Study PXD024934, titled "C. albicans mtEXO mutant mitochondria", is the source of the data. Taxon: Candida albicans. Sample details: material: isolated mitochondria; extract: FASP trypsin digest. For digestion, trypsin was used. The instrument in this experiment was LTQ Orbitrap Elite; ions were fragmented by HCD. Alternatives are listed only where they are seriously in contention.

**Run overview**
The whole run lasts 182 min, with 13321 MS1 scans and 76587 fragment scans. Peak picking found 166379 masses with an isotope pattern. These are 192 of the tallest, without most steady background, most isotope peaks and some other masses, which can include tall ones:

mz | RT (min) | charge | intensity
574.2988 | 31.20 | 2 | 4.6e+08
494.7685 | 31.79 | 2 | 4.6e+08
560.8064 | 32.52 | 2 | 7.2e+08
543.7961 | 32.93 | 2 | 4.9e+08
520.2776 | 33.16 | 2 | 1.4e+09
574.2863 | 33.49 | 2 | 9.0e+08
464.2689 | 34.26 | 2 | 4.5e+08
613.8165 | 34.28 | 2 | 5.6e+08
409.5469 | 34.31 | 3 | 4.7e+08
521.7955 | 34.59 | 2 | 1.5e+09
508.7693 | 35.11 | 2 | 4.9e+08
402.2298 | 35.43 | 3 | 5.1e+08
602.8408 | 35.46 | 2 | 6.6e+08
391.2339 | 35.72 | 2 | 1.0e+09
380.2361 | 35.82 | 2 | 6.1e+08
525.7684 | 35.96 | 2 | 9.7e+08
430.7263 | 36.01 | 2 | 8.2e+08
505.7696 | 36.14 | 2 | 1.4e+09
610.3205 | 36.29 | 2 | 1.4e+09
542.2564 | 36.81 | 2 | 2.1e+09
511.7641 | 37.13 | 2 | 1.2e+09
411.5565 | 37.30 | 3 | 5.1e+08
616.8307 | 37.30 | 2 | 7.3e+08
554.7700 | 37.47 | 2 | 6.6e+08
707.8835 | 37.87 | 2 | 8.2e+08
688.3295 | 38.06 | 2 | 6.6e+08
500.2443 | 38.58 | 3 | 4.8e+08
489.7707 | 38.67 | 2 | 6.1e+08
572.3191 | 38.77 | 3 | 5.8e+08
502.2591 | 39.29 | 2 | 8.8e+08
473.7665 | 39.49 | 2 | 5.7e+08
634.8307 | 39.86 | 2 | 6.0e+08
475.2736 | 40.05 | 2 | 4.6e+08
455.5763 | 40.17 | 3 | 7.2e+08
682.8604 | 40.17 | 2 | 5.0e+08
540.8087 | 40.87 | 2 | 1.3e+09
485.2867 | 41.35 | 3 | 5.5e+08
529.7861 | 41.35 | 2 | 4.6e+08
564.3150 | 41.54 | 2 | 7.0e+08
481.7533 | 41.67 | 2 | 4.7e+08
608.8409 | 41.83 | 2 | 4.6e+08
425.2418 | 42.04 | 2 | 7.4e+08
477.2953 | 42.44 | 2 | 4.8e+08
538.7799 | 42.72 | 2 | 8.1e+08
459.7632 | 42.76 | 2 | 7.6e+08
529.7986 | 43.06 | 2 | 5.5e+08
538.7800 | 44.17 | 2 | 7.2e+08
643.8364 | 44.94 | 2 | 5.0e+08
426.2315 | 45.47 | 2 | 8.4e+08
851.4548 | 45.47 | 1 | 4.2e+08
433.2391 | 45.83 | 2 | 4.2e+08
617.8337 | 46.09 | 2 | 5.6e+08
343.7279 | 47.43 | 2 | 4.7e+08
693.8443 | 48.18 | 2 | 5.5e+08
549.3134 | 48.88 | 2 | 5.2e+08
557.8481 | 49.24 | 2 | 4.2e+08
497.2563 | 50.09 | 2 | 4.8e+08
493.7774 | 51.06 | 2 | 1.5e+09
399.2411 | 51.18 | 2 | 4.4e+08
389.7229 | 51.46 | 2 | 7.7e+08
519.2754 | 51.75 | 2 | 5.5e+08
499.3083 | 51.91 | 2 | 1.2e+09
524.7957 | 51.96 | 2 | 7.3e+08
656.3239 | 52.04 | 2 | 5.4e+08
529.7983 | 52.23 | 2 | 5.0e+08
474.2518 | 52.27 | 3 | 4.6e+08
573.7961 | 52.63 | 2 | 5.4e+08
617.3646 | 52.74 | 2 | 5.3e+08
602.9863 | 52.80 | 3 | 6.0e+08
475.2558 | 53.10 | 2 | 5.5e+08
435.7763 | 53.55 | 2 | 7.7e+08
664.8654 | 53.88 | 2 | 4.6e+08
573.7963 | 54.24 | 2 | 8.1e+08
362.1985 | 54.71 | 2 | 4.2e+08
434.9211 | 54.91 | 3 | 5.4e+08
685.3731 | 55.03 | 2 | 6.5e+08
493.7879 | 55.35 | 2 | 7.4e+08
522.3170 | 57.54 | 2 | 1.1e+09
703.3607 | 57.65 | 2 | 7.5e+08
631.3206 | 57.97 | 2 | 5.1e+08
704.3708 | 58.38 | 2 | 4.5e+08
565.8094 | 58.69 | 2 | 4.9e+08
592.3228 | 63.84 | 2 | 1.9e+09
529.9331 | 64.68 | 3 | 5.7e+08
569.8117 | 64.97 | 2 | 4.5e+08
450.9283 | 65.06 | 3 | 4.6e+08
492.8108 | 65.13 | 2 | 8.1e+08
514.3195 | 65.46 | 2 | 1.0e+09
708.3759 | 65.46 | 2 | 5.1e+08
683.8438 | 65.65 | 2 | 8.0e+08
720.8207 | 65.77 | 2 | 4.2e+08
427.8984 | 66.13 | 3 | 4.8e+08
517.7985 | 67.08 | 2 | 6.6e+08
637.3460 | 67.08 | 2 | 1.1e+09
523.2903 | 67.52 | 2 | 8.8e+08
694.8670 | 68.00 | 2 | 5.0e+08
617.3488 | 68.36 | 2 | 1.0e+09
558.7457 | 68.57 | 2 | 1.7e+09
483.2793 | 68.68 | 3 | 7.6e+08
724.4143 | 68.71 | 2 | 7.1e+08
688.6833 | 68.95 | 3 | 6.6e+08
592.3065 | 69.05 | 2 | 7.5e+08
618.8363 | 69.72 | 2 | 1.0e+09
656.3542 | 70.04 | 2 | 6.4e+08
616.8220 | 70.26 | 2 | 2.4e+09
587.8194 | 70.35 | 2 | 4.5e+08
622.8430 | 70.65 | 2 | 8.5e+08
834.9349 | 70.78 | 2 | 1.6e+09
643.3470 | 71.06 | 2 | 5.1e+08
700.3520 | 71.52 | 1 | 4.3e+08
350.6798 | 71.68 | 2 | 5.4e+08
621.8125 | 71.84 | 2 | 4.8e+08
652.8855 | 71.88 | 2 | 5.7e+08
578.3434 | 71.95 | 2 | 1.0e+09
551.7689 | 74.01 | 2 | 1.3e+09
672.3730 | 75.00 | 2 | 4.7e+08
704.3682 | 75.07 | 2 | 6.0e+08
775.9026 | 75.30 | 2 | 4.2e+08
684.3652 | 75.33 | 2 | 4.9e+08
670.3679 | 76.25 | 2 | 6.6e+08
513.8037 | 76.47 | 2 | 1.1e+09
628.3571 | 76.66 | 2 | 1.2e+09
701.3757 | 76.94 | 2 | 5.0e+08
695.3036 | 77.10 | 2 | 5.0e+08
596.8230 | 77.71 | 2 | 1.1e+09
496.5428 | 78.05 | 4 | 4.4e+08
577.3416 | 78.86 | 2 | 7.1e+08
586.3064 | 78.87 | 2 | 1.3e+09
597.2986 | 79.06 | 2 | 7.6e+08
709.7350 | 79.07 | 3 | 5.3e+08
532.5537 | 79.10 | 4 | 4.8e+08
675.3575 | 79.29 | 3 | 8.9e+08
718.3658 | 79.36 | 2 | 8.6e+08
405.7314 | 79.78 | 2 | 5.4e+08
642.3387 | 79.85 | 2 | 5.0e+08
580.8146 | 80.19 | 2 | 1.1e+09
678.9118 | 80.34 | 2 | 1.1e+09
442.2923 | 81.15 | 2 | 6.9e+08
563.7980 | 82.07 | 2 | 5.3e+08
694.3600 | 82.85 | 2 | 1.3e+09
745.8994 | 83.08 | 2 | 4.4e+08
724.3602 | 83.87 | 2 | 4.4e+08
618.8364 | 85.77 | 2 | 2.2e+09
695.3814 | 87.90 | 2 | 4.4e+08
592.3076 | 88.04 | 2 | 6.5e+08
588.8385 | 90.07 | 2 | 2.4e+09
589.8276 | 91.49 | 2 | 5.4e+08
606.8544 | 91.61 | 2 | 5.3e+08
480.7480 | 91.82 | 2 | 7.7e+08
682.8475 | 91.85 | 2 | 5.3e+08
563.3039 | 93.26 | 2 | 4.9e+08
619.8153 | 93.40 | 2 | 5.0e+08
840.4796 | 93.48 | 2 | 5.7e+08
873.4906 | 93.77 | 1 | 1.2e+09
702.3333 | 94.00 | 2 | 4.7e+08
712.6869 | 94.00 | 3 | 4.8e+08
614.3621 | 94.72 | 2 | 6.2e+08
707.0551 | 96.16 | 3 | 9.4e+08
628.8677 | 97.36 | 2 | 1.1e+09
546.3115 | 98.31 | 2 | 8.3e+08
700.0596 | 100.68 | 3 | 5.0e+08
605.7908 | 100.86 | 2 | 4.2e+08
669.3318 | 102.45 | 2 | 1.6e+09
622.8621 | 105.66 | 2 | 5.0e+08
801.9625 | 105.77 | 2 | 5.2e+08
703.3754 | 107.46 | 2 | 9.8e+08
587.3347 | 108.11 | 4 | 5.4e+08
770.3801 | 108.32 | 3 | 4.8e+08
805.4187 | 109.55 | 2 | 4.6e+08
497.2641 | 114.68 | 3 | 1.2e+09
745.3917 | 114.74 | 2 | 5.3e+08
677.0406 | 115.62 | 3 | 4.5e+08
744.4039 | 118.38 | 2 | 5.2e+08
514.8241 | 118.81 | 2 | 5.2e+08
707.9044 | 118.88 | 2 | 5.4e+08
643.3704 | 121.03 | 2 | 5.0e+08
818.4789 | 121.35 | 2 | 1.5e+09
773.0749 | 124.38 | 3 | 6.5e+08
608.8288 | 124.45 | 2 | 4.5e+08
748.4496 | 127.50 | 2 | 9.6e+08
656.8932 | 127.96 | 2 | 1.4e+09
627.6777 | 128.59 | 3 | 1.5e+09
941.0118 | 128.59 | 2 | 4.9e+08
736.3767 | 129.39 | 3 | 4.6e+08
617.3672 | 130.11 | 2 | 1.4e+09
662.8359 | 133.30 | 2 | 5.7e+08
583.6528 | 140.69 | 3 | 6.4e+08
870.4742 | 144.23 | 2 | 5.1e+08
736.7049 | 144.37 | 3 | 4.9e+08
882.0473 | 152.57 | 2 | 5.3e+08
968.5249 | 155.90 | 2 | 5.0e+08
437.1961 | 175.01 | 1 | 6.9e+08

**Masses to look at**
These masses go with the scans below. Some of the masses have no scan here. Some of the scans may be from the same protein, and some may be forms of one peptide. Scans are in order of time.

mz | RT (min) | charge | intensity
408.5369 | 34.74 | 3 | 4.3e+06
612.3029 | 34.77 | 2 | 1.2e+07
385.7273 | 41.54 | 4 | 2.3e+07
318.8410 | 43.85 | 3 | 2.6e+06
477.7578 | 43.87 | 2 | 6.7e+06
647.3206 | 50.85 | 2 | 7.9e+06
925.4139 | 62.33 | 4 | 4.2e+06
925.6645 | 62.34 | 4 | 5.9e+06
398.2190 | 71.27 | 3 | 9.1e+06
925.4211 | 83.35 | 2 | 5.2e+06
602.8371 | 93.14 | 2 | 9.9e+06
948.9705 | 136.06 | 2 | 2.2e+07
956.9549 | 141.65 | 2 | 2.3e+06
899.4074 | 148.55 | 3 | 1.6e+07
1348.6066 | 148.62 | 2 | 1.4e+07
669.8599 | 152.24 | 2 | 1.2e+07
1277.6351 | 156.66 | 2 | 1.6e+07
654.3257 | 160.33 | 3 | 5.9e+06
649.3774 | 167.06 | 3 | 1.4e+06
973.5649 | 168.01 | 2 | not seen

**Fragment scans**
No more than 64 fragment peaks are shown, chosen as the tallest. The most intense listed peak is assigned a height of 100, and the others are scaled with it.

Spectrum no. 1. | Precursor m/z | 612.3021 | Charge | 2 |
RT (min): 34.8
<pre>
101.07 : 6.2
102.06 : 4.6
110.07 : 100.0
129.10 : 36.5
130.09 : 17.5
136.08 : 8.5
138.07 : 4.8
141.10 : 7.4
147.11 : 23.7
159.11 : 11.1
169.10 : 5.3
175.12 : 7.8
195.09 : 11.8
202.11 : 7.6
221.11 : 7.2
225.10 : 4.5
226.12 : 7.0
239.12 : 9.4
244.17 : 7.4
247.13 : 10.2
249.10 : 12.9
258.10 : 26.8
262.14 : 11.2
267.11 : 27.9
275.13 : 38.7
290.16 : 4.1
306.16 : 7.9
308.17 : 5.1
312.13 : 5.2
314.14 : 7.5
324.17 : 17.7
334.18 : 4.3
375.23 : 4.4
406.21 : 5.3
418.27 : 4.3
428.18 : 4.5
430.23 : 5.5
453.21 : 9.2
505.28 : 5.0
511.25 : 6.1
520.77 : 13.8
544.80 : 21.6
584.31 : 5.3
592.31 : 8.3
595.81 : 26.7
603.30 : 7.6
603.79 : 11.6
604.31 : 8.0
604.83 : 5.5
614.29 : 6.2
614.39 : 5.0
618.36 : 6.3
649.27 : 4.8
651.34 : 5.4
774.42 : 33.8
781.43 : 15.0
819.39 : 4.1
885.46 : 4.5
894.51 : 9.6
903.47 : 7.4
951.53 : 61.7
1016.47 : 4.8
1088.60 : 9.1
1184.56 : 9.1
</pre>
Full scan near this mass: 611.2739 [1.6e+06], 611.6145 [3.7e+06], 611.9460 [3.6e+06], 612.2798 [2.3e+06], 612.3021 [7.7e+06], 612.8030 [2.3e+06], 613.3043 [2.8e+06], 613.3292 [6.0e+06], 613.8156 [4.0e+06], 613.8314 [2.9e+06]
Matched peaks:
m/z 147.11: y1 +K
m/z 262.14: y2 +D
m/z 375.23: y3 +L
m/z 651.34: y5 +FE
m/z 129.10: y1-H2O
m/z 130.09: y1-NH3
m/z 101.07: a1
m/z 603.30: prec-H2O++
m/z 603.79: prec-NH3++
m/z 102.06: imm. E
First choice: QDSNKFELDK, probability 0.90

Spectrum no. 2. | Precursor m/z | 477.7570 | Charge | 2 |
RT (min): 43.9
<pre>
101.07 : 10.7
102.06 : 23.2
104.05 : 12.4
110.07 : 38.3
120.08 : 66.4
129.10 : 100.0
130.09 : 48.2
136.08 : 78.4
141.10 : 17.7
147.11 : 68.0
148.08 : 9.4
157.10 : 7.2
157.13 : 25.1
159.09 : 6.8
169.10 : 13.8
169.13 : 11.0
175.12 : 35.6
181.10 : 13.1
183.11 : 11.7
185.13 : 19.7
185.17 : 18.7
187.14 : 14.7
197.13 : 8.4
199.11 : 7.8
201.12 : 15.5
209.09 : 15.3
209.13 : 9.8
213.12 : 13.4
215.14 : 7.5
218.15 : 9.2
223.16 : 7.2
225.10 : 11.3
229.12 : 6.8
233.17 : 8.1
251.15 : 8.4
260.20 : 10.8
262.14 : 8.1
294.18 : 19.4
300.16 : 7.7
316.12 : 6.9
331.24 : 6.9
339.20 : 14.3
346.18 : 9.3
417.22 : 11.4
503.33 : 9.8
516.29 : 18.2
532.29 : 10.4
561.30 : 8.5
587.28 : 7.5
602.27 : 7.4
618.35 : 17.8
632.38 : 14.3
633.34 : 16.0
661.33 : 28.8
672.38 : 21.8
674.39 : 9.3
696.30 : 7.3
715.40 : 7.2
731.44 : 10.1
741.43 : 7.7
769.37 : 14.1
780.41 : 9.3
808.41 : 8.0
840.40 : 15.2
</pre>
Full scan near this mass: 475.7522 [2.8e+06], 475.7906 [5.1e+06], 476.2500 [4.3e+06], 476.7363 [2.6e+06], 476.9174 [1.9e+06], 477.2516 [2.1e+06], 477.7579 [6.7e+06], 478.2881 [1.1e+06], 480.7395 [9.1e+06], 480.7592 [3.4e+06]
Matched peaks:
m/z 147.11: y1 +K
m/z 294.18: y2 +F
m/z 532.29: b4
m/z 661.33: b5 +E
m/z 808.41: b6 +F
m/z 129.10: y1-H2O
m/z 130.09: y1-NH3
m/z 233.17: a2
m/z 633.34: a5
m/z 780.41: a6
m/z 102.06: imm. E
m/z 120.08: imm. F
First choice: FLRDEFK, probability 0.95

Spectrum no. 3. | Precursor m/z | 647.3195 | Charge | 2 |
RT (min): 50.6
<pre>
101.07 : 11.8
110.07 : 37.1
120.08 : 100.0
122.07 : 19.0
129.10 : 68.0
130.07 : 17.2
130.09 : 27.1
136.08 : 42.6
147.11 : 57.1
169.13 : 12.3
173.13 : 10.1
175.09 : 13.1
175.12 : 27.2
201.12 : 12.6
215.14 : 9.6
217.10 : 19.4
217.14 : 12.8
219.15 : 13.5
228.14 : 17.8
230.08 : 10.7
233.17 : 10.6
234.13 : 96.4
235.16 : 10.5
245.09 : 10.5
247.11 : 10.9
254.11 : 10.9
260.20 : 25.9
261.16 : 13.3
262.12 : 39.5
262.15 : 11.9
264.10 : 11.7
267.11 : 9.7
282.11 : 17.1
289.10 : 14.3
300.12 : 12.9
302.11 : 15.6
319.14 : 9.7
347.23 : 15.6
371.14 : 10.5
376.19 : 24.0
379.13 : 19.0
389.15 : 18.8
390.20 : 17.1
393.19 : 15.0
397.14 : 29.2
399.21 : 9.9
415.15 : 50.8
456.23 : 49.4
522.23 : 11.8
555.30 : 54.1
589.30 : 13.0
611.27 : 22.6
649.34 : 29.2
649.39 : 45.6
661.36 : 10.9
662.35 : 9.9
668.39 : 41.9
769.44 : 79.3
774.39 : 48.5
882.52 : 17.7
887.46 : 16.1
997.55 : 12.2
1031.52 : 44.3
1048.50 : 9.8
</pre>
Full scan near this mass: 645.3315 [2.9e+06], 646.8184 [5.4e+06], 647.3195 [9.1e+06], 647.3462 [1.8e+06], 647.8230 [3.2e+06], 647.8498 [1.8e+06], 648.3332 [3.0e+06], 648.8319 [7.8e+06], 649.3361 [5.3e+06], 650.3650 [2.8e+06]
Matched peaks:
m/z 147.11: y1 +K
m/z 376.19: y3 +ND
m/z 589.30: y5 +NV
m/z 774.39: y7 +GQ
m/z 887.46: y8 +L
m/z 1031.52: y10 +GS
m/z 262.12: b2 +NF
m/z 319.14: b3 +G
m/z 129.10: y1-H2O
m/z 130.09: y1-NH3
m/z 245.09: b2-NH3
m/z 302.11: b3-NH3
m/z 389.15: b4-NH3
m/z 234.13: a2
m/z 101.07: imm. Q
m/z 120.08: imm. F
First choice: NFGSLGQNVNDK via the M+1 peak, probability 0.99

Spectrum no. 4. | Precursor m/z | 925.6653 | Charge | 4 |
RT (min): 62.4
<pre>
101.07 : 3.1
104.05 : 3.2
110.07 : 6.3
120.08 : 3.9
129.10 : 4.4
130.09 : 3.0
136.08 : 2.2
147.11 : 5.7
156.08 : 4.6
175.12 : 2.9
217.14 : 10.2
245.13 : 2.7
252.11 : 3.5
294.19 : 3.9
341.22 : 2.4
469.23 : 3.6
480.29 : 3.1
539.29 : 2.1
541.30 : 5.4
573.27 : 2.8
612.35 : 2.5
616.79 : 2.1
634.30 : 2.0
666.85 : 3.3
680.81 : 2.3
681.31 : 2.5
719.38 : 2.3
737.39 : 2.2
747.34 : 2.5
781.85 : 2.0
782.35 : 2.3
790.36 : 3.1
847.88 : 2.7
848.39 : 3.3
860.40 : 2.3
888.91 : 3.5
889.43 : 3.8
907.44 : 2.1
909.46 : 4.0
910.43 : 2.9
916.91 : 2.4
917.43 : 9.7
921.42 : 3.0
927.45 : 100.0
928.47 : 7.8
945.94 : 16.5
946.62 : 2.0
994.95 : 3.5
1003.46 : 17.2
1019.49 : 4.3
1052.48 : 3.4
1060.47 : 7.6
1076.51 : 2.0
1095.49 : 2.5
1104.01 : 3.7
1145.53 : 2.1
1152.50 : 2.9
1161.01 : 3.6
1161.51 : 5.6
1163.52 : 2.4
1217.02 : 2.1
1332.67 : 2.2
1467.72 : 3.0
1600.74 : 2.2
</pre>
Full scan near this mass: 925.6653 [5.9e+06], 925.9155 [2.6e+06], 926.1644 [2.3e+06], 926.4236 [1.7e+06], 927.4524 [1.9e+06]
Matched peaks:
m/z 147.11: y1 +K
m/z 294.19: y2 +F
m/z 539.29: y5 +SGT
m/z 737.39: y7 +PT
m/z 1332.67: y11
m/z 666.85: y11++
m/z 860.40: y15++
m/z 888.91: y16++ +G
m/z 917.43: y17++ +G
m/z 945.94: y18++ +G
m/z 1003.46: y19++ +N[+0.9840]
m/z 1060.47: y20++ +N
m/z 1104.01: y21++ +S
m/z 1161.01: y22++ +N
m/z 245.13: b2 +MI
m/z 469.23: b4 +SH
m/z 719.38: b6 +LH
m/z 1019.49: b9 +DGQ
m/z 1076.51: b10 +G
m/z 1163.52: b11 +S
m/z 790.36: b15++
m/z 129.10: y1-H2O
m/z 130.09: y1-NH3
m/z 994.95: y19-NH3++
m/z 1095.49: y21-NH3++
m/z 1152.50: y22-NH3++
m/z 1145.53: b11-H2O
m/z 573.27: b11-H2O++
m/z 616.79: b12-H2O++
m/z 680.81: b13-H2O++
m/z 681.31: b13-NH3++
m/z 781.85: b15-NH3++
m/z 217.14: a2
m/z 101.07: imm. Q
m/z 104.05: imm. M
m/z 110.07: imm. H
m/z 120.08: imm. F
m/z 136.08: imm. Y
m/z 782.35: b15-NH3++ M+1
m/z 1161.51: y22++ M+1
First choice: MISHLHDGQGSSQNSNN[+0.9840]GGGGSQDYFERPTSGTFK via the M+1 peak, probability 0.90

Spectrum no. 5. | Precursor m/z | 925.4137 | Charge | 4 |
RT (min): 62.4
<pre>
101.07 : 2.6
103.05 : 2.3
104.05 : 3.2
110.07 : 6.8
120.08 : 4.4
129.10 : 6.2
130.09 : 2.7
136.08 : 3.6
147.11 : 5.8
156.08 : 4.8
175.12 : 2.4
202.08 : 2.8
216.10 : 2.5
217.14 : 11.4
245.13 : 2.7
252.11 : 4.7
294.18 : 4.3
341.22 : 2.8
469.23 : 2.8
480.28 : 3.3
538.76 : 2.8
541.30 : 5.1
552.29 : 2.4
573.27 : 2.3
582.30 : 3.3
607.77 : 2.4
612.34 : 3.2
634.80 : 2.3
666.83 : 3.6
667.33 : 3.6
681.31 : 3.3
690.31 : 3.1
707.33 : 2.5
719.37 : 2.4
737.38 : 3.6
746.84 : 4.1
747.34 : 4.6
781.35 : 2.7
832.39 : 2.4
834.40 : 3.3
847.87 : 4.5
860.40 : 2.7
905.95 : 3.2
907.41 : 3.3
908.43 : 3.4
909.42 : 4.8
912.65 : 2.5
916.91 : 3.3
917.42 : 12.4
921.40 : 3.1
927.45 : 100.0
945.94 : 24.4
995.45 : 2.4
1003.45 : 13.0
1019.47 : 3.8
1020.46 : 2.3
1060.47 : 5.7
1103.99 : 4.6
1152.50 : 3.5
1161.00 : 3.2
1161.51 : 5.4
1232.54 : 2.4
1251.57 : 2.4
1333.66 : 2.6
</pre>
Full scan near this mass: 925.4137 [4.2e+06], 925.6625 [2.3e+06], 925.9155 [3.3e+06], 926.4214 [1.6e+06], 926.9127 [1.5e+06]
Matched peaks:
m/z 147.11: y1 +K
m/z 294.18: y2 +F
m/z 737.38: y7
m/z 666.83: y11++
m/z 860.40: y15++
m/z 917.42: y17++ +GG
m/z 945.94: y18++ +G
m/z 1003.45: y19++ +N[+0.9840]
m/z 1060.47: y20++ +N
m/z 707.33: y20+++
m/z 1103.99: y21++ +S
m/z 1161.00: y22++ +N
m/z 245.13: b2 +MI
m/z 469.23: b4 +SH
m/z 582.30: b5 +L
m/z 719.37: b6 +H
m/z 834.40: b7 +D
m/z 1019.47: b9 +GQ
m/z 538.76: b10++ +G
m/z 746.84: b14++
m/z 129.10: y1-H2O
m/z 130.09: y1-NH3
m/z 908.43: y17-H2O++
m/z 1152.50: y22-NH3++
m/z 573.27: b11-H2O++
m/z 1232.54: b12-H2O
m/z 681.31: b13-NH3++
m/z 781.35: b15-H2O++
m/z 217.14: a2
m/z 202.08: int. NS
m/z 216.10: int. SQ
m/z 101.07: imm. Q
m/z 104.05: imm. M
m/z 110.07: imm. H
m/z 120.08: imm. F
m/z 136.08: imm. Y
m/z 667.33: y11++ M+1
m/z 747.34: b14++ M+1
First choice: MISHLHDGQGSSQNSNN[+0.9840]GGGGSQDYFERPTSGTFK, probability 0.35; something else, probability 0.65

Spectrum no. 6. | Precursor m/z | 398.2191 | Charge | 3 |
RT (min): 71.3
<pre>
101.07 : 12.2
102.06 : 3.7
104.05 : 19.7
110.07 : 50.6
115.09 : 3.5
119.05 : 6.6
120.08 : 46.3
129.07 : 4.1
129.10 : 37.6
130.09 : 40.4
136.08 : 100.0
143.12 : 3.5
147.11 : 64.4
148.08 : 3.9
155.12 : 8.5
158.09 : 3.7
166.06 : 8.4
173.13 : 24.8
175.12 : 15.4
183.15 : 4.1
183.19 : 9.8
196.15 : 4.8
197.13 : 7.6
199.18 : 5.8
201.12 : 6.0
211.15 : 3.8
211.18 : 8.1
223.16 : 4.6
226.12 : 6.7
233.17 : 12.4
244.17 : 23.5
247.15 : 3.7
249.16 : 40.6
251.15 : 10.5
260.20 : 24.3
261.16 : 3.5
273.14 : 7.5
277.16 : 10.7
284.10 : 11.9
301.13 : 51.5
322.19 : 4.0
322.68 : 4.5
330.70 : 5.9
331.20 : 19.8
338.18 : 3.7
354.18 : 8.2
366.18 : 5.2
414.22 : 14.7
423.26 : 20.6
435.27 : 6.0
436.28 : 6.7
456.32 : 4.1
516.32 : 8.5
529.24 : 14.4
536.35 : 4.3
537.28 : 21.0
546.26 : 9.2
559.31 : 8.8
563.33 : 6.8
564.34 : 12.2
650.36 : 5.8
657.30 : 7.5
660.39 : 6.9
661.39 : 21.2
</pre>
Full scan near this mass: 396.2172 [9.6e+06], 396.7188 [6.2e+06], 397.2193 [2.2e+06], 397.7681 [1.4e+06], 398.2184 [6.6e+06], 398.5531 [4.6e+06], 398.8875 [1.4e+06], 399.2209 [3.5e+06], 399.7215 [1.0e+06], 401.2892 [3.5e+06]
Matched peaks:
m/z 147.11: y1 +K
m/z 260.20: y2 +I
m/z 423.26: y3 +Y
m/z 536.35: y4 +L
m/z 301.13: b2 +YH
m/z 414.22: b3 +L
m/z 529.24: b4 +D
m/z 657.30: b5 +Q
m/z 129.10: y1-H2O
m/z 130.09: y1-NH3
m/z 273.14: a2
m/z 223.16: int. HL-CO
m/z 249.16: int. LY-CO
m/z 251.15: int. HL
m/z 277.16: int. LY
m/z 366.18: int. HLD
m/z 101.07: imm. Q
m/z 110.07: imm. H
m/z 136.08: imm. Y
First choice: YHLDQLYIK, probability 0.99

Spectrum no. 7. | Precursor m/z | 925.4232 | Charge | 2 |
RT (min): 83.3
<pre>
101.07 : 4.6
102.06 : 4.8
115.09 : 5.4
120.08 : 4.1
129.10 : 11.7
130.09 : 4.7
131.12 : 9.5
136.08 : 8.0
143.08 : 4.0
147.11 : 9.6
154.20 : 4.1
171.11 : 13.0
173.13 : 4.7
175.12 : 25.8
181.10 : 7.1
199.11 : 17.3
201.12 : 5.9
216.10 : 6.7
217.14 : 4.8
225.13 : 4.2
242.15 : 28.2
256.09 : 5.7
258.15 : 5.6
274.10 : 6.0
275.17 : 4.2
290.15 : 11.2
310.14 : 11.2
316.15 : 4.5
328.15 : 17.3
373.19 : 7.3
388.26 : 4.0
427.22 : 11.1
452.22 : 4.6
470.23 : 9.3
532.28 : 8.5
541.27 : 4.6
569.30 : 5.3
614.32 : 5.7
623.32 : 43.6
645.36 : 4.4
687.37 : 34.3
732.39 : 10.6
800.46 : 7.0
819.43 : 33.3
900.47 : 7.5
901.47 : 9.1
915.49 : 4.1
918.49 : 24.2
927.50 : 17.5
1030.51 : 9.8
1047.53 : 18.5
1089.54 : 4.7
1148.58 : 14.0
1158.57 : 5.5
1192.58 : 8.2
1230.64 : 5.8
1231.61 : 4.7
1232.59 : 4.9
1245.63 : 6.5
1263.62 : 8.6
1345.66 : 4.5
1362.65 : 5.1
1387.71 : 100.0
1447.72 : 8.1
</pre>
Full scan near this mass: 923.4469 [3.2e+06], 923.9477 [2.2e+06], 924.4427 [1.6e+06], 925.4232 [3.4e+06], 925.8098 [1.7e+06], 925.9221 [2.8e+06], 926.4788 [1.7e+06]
Matched peaks:
m/z 147.11: y1 +K
m/z 275.17: y2 +Q
m/z 388.26: y3 +L
m/z 687.37: y6 +PSD
m/z 800.46: y7 +L
m/z 915.49: y8 +D
m/z 1030.51: y9 +D
m/z 1230.64: y11 +SL
m/z 1345.66: y12 +D
m/z 129.10: y1-H2O
m/z 130.09: y1-NH3
m/z 258.15: y2-NH3
m/z 101.07: imm. Q
First choice: SSNTDDSLDDLPSDLQK, probability 0.90

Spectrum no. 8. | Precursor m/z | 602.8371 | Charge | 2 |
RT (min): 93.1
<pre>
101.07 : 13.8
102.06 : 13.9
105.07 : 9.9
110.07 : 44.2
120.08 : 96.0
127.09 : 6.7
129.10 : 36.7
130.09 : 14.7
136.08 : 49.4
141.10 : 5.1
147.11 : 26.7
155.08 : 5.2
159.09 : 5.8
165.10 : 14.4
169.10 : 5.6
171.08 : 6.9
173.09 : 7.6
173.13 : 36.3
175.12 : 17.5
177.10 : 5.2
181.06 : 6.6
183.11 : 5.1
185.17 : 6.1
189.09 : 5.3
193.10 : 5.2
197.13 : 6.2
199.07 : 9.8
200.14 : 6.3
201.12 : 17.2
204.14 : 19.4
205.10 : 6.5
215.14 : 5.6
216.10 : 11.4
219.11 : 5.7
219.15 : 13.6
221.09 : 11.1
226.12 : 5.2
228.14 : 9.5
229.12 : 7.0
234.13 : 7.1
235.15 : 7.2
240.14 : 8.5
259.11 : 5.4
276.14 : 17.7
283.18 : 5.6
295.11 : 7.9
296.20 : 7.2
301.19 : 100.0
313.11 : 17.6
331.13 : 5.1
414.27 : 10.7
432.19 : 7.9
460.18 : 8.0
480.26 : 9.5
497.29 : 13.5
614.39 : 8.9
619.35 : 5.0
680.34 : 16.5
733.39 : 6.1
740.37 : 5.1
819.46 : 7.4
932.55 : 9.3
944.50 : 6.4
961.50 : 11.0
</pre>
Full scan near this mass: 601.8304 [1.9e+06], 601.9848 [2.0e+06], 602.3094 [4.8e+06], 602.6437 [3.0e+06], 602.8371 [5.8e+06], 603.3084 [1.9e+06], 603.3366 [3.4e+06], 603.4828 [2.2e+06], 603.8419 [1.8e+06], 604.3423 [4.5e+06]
Matched peaks:
m/z 147.11: y1 +K
m/z 204.14: y2 +G
m/z 301.19: y3 +P
m/z 414.27: y4 +I
m/z 614.39: y6 +TV
m/z 331.13: b3 +ESN
m/z 129.10: y1-H2O
m/z 130.09: y1-NH3
m/z 283.18: y3-H2O
m/z 199.07: b2-H2O
m/z 313.11: b3-H2O
m/z 460.18: b4-H2O
m/z 102.06: a1
m/z 189.09: a2
m/z 120.08: imm. F
First choice: ESNFLTVIPGK, probability 0.99

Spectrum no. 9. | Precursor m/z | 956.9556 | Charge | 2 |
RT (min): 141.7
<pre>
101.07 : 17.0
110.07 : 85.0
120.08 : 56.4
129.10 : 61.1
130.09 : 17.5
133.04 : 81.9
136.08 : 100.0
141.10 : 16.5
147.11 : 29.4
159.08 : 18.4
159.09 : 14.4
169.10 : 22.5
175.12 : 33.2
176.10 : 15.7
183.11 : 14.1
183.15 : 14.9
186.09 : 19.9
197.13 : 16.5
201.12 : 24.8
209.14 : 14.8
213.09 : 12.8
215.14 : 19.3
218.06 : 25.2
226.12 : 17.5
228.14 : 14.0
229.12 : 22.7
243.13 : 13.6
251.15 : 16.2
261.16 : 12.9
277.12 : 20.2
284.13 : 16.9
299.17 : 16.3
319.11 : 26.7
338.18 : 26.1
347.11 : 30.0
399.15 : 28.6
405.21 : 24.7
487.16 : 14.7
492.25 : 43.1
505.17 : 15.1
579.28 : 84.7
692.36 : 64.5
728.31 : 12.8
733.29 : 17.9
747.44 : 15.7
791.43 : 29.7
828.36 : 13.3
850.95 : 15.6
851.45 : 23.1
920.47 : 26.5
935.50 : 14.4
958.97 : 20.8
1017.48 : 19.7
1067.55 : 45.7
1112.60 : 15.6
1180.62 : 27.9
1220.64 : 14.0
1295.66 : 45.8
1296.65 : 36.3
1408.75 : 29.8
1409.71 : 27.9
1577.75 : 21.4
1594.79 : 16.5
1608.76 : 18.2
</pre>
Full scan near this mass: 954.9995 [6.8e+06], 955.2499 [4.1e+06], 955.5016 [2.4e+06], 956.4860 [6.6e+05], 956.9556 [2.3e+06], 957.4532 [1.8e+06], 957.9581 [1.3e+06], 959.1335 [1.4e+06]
Matched peaks:
m/z 147.11: y1 +K
m/z 261.16: y2 +N
m/z 405.21: y4 +GS
m/z 492.25: y5 +S
m/z 579.28: y6 +S
m/z 692.36: y7 +L
m/z 791.43: y8 +V
m/z 920.47: y9 +E
m/z 1067.55: y10 +F
m/z 1180.62: y11 +L
m/z 1295.66: y12 +D
m/z 1408.75: y13 +L
m/z 1594.79: y15 +GE
m/z 159.08: b2 +TG
m/z 319.11: b3 +C[+57.0215]
m/z 505.17: b5 +GE
m/z 733.29: b7 +LD
m/z 129.10: y1-H2O
m/z 130.09: y1-NH3
m/z 487.16: b5-H2O
m/z 828.36: b8-H2O
m/z 347.11: int. C[+57.0215]GE
m/z 120.08: imm. F
m/z 133.04: imm. C(cam)
First choice: TGC[+57.0215]GELDLFEVLSSGSNK, probability 0.99

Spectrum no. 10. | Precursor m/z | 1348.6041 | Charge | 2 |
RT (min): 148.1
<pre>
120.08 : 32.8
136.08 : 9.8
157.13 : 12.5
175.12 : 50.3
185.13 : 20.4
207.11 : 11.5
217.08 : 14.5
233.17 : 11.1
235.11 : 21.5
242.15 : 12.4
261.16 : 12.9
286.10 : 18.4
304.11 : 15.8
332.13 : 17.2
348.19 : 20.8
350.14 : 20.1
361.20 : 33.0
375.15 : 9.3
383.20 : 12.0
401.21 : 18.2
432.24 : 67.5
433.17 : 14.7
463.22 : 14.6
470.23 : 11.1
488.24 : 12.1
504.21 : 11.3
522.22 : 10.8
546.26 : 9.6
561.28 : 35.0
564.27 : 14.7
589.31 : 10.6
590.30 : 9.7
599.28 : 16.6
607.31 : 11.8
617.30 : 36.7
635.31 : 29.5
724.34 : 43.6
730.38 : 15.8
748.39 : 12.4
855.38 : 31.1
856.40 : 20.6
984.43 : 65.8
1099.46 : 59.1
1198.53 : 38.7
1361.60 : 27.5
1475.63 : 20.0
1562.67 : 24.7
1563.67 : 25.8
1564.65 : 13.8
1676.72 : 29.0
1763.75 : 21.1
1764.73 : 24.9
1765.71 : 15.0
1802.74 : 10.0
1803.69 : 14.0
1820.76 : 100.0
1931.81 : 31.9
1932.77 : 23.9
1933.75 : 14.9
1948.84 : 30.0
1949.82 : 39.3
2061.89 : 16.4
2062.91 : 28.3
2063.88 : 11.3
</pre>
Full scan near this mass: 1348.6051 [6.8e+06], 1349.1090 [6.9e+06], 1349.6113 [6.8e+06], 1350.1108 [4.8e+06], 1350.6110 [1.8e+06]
Matched peaks:
m/z 175.12: y1 +R
m/z 361.20: y2 +W
m/z 432.24: y3 +A
m/z 561.28: y4 +E
m/z 724.34: y5 +Y
m/z 855.38: y6 +M
m/z 984.43: y7 +E
m/z 1099.46: y8 +D
m/z 1198.53: y9 +V
m/z 1361.60: y10 +Y
m/z 1475.63: y11 +N
m/z 1562.67: y12 +S
m/z 1676.72: y13 +N
m/z 1763.75: y14 +S
m/z 1820.76: y15 +G
m/z 1948.84: y16 +Q
m/z 2061.89: y17 +L
m/z 185.13: b2 +LA
m/z 488.24: b5 +TDS
m/z 635.31: b6 +F
m/z 748.39: b7 +L
m/z 1802.74: y15-H2O
m/z 1931.81: y16-NH3
m/z 383.20: b4-H2O
m/z 470.23: b5-H2O
m/z 617.30: b6-H2O
m/z 730.38: b7-H2O
m/z 157.13: a2
m/z 607.31: a6
m/z 207.11: int. SF-CO
m/z 217.08: int. TD
m/z 233.17: int. FL-CO
m/z 235.11: int. SF
m/z 242.15: int. LQ
m/z 261.16: int. FL
m/z 286.10: int. TDS-H2O
m/z 304.11: int. TDS
m/z 332.13: int. DSF-H2O
m/z 348.19: int. SFL
m/z 350.14: int. DSF
m/z 375.15: int. ATDS
m/z 463.22: int. DSFL
m/z 120.08: imm. F
m/z 136.08: imm. Y
m/z 1563.67: y12 M+1
First choice: LATDSFLQGSNSNYVDEMYEAWR, probability 0.99

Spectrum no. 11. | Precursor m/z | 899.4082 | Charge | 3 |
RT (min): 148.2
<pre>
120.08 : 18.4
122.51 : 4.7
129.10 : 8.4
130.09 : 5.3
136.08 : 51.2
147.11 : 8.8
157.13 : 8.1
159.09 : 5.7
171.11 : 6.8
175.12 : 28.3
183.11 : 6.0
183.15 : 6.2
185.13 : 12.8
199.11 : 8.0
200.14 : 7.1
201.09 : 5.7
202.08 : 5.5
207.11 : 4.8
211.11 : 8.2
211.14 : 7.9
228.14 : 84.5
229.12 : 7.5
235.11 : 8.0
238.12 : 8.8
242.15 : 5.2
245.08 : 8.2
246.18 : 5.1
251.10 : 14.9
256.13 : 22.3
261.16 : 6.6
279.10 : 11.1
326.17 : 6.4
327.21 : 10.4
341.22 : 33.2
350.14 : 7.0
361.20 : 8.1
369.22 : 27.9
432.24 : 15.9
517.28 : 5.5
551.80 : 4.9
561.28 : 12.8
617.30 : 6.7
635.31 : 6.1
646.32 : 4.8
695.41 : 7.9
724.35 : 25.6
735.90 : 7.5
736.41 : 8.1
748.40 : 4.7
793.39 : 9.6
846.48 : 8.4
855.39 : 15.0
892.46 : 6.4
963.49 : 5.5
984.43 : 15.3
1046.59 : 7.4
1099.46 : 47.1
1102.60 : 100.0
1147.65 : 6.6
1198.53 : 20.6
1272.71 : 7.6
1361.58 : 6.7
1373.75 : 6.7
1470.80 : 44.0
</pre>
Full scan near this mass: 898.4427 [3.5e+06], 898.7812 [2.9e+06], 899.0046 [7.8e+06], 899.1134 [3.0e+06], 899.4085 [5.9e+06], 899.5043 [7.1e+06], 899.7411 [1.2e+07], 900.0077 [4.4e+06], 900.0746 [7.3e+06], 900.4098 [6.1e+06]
The same neutral mass as scan 10, in a different charge state and at about the same time. Recurring here: that scan's y3, y4, y5, y6, y7, y8, y9 and y10.
Matched peaks:
m/z 175.12: y1 +R
m/z 361.20: y2 +W
m/z 432.24: y3 +A
m/z 561.28: y4 +E
m/z 724.35: y5 +Y
m/z 855.39: y6 +M
m/z 984.43: y7 +E
m/z 1099.46: y8 +D
m/z 1198.53: y9 +V
m/z 1361.58: y10 +Y
m/z 185.13: b2 +LA
m/z 635.31: b6
m/z 748.40: b7 +L
m/z 617.30: b6-H2O
m/z 157.13: a2
m/z 350.14: int. DSF
m/z 120.08: imm. F
m/z 136.08: imm. Y
m/z 159.09: imm. W
First choice: LATDSFLQGSNSNYVDEMYEAWR, probability 0.99

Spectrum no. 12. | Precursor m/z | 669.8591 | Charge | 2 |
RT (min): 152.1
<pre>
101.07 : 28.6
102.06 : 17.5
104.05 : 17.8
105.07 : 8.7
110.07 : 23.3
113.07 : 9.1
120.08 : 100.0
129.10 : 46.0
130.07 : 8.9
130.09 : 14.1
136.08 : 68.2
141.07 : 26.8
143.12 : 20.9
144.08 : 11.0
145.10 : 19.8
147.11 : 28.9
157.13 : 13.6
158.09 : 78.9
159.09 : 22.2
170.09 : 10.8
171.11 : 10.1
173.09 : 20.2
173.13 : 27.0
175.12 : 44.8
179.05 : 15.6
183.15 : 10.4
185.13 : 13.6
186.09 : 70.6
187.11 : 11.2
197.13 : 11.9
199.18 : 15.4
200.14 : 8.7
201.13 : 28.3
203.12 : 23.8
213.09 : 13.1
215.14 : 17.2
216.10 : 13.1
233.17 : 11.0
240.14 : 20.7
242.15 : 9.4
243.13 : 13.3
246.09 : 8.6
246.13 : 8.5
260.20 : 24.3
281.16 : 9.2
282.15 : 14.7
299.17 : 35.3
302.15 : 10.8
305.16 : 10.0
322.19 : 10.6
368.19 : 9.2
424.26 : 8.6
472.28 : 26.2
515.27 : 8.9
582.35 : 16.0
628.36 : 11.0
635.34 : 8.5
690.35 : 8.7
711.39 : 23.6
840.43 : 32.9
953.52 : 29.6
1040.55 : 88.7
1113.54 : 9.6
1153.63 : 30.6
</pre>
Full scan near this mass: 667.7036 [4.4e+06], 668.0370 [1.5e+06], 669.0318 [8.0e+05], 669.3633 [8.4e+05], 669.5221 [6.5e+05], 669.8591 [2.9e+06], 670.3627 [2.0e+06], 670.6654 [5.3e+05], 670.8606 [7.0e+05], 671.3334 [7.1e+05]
Matched peaks:
m/z 175.12: y1 +R
m/z 322.19: y2 +F
m/z 582.35: y4 +FL
m/z 711.39: y5 +E
m/z 840.43: y6 +E
m/z 953.52: y7 +L
m/z 1040.55: y8 +S
m/z 1153.63: y9 +L
m/z 186.09: b2 +NA
m/z 299.17: b3 +L
m/z 305.16: y2-NH3
m/z 281.16: b3-H2O
m/z 282.15: b3-NH3
m/z 368.19: b4-H2O
m/z 158.09: a2
m/z 157.13: int. AL-CO
m/z 173.13: int. LS-CO
m/z 185.13: int. AL
m/z 201.13: int. LS
m/z 215.14: int. LE-CO
m/z 243.13: int. LE
m/z 102.06: imm. E
m/z 120.08: imm. F
First choice: NALSLEEFLFR, probability 0.99

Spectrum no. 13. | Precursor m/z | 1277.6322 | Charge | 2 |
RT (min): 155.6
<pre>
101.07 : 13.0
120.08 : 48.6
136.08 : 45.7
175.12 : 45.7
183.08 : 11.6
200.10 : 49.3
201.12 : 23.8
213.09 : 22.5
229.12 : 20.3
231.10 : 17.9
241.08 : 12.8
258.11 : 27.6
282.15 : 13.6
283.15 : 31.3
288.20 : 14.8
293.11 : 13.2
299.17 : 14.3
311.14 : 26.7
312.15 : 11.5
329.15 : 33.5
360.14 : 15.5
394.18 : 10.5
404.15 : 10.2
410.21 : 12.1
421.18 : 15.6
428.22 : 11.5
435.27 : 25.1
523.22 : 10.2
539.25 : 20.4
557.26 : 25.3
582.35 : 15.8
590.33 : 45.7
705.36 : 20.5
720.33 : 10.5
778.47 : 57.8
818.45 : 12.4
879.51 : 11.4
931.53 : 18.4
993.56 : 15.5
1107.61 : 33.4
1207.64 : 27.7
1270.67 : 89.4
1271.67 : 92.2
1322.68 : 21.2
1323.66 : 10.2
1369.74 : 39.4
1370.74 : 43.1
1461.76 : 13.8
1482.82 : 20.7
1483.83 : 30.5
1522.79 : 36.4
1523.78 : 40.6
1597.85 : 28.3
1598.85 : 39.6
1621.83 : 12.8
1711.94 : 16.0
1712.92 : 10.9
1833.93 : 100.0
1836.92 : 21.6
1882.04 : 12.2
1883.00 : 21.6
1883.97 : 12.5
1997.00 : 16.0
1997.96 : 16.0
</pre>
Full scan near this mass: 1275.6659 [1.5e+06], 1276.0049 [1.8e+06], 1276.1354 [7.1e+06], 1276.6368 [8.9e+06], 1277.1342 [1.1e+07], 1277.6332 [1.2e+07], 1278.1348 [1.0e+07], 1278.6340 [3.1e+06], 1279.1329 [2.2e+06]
Matched peaks: no assignments
First choice: unassigned

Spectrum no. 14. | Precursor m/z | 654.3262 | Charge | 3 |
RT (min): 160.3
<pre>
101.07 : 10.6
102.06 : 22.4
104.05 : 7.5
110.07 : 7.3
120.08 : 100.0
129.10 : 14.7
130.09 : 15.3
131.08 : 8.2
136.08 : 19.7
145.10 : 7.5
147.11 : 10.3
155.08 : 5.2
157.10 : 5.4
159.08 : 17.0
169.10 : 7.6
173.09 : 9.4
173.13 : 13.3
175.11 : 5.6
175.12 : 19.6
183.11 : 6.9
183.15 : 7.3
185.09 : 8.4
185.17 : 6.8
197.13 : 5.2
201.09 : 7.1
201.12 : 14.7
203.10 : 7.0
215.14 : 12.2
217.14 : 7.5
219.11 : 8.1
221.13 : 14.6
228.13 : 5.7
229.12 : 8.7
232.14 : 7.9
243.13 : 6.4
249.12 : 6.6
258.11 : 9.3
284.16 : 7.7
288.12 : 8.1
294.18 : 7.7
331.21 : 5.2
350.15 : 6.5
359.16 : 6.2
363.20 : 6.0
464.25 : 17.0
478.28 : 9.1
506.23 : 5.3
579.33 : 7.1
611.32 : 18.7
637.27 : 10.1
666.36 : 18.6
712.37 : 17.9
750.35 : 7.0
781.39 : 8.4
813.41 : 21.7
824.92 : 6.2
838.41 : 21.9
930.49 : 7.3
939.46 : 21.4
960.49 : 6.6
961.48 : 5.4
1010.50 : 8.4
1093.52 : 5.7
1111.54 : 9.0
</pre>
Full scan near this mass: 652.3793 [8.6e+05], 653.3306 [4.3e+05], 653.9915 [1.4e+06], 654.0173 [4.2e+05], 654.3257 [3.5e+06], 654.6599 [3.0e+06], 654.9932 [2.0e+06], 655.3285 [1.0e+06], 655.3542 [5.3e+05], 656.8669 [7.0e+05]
Matched peaks:
m/z 175.12: y1 +R
m/z 363.20: y3 +ST
m/z 464.25: y4 +T
m/z 611.32: y5 +F
m/z 712.37: y6 +T
m/z 813.41: y7 +T
m/z 960.49: y8 +F
m/z 203.10: b2 +TT
m/z 185.09: b2-H2O
m/z 284.16: b3-H2O
m/z 175.11: a2
m/z 101.07: imm. Q
m/z 102.06: imm. E
m/z 120.08: imm. F
First choice: TTVEQIEEAFTTFTSTR, probability 0.99
Probably mixed in: TGEAFMIVTATGDSTFVGR (3+, m/z 653.99): b2 159.08, y2 232.14, b3 288.12, y3 331.21, b4 359.16, y4 478.28, b5 506.23, y5 579.33, b6 637.27, y6 666.36, y7 781.39, y8 838.41, y9 939.46, y10 1010.50, y11 1111.54

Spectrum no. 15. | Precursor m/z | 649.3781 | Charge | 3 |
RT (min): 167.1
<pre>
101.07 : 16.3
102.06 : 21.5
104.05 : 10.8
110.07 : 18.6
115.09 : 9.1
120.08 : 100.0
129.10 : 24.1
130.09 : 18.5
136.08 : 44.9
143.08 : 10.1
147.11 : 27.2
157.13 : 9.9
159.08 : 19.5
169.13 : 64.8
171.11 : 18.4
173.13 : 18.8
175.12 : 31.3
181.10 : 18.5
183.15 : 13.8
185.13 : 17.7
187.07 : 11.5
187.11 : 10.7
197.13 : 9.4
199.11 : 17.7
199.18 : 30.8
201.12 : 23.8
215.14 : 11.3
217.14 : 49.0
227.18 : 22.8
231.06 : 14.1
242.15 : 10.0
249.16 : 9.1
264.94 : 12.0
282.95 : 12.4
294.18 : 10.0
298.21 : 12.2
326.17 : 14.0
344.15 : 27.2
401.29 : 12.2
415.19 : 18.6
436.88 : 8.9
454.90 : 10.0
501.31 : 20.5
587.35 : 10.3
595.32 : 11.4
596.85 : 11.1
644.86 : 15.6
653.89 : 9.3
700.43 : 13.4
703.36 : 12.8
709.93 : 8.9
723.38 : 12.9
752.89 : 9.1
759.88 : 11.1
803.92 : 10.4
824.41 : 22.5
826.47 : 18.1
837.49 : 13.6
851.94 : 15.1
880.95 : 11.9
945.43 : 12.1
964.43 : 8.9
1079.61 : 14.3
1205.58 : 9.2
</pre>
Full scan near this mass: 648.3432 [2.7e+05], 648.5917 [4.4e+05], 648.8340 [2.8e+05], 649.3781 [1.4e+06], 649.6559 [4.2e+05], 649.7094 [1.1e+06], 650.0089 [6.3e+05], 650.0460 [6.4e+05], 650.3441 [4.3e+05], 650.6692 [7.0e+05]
Matched peaks:
m/z 175.12: y1 +R
m/z 401.29: y3 +LI
m/z 587.35: y5 +AD
m/z 294.18: y5++
m/z 700.43: y6 +L
m/z 837.49: y7 +H
m/z 1079.61: y9 +NQ
m/z 596.85: y10++ +I
m/z 709.93: y12++ +LL
m/z 231.06: b2 +DD
m/z 344.15: b3 +I
m/z 415.19: b4 +A
m/z 101.07: imm. Q
m/z 110.07: imm. H
First choice: DDIAILLINQHLADLIR, probability 0.99

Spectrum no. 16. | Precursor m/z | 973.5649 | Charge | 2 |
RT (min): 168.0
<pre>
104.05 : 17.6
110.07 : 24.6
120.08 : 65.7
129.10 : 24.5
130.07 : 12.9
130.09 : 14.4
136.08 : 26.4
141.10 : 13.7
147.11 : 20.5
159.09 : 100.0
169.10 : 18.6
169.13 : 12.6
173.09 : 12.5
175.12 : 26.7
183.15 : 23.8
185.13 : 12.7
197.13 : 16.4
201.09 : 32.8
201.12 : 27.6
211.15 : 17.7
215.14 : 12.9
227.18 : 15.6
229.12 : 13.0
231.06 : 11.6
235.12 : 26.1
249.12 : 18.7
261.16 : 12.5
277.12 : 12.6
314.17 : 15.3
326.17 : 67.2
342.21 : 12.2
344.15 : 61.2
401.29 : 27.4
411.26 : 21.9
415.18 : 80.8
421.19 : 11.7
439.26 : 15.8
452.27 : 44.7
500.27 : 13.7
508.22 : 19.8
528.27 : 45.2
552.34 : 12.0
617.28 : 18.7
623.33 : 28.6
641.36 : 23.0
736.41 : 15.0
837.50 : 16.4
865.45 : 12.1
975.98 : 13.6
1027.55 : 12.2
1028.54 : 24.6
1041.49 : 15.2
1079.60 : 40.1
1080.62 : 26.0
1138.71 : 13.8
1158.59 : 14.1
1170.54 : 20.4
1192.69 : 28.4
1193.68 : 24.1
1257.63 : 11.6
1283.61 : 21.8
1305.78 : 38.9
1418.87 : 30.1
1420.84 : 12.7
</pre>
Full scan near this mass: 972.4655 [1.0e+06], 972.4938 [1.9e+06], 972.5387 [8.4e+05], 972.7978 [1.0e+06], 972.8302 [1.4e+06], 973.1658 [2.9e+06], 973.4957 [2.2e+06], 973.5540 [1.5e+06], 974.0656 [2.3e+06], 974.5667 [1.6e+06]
The same neutral mass as scan 15, at another charge. The peaks in common include scan 15's b2, b3, b4, y1, y3, y7 and y9.
Matched peaks:
m/z 175.12: y1 +R
m/z 401.29: y3 +LI
m/z 837.50: y7
m/z 1079.60: y9 +NQ
m/z 1192.69: y10 +I
m/z 1305.78: y11 +L
m/z 1418.87: y12 +L
m/z 231.06: b2 +DD
m/z 344.15: b3 +I
m/z 415.18: b4 +A
m/z 528.27: b5 +I
m/z 641.36: b6 +L
m/z 500.27: a5
m/z 342.21: int. DLI
m/z 110.07: imm. H
First choice: DDIAILLINQHLADLIR, probability 0.99

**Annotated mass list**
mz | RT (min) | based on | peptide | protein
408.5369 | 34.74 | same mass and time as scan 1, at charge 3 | QDSNKFELDK | Uncharacterized protein (A0A1D8PKK7)
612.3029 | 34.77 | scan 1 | QDSNKFELDK | Uncharacterized protein (A0A1D8PKK7)
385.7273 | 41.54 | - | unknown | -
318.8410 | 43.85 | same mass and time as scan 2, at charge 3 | FLRDEFK | Complex 1 LYR protein (A0A1D8PC68)
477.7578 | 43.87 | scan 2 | FLRDEFK | Complex 1 LYR protein (A0A1D8PC68)
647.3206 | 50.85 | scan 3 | NFGSLGQNVNDK via the M+1 peak | Uncharacterized protein (A0A1D8PKK7)
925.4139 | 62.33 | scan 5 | MISHLHDGQGSSQNSNN[+0.9840]GGGGSQDYFERPTSGTFK (only a guess) | TOS1, if the peptide is right
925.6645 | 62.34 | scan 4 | MISHLHDGQGSSQNSNN[+0.9840]GGGGSQDYFERPTSGTFK via the M+1 peak | TOS1
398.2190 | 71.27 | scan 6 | YHLDQLYIK | Uncharacterized protein (A0A1D8PKK7)
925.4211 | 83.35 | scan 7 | SSNTDDSLDDLPSDLQK | Uncharacterized protein (A0A1D8PKK7)
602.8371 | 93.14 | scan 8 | ESNFLTVIPGK | VMA7
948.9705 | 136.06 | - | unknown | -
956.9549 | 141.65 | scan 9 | TGC[+57.0215]GELDLFEVLSSGSNK | TOS1
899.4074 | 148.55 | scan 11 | LATDSFLQGSNSNYVDEMYEAWR | KGD1
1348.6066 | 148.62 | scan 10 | LATDSFLQGSNSNYVDEMYEAWR | KGD1
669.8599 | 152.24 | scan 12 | NALSLEEFLFR | Complex 1 LYR protein (A0A1D8PC68)
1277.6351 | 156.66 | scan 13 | unknown | -
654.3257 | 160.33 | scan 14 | TTVEQIEEAFTTFTSTR | VMA7
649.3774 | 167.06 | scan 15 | DDIAILLINQHLADLIR | VMA7
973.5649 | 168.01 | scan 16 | DDIAILLINQHLADLIR | VMA7

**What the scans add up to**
- Scans 1, 3, 6 and 7: 4 peptides of Uncharacterized protein (CAALFM_C306540CA, A0A1D8PKK7). These scans cover residues 63-79, 87-96 and 217-237 of its 255 residues.
- Scans 2 and 12: 2 peptides of Complex 1 LYR protein (CAALFM_C100370WA, A0A1D8PC68). These scans cover residues 15-25 and 51-57 of its 94 residues.
- Scans 4 and 9: 2 peptides of Probable circularly permuted 1,3-beta-glucanase TOS1 (TOS1, A0A1D8PJA8). These scans cover residues 370-422 of its 467 residues. Scan 5 may belong here too.
- Scans 8, 14, 15 and 16: 3 peptides of V-type proton ATPase subunit F (VMA7, A0A1D8PH17). These scans cover residues 34-78 of its 118 residues.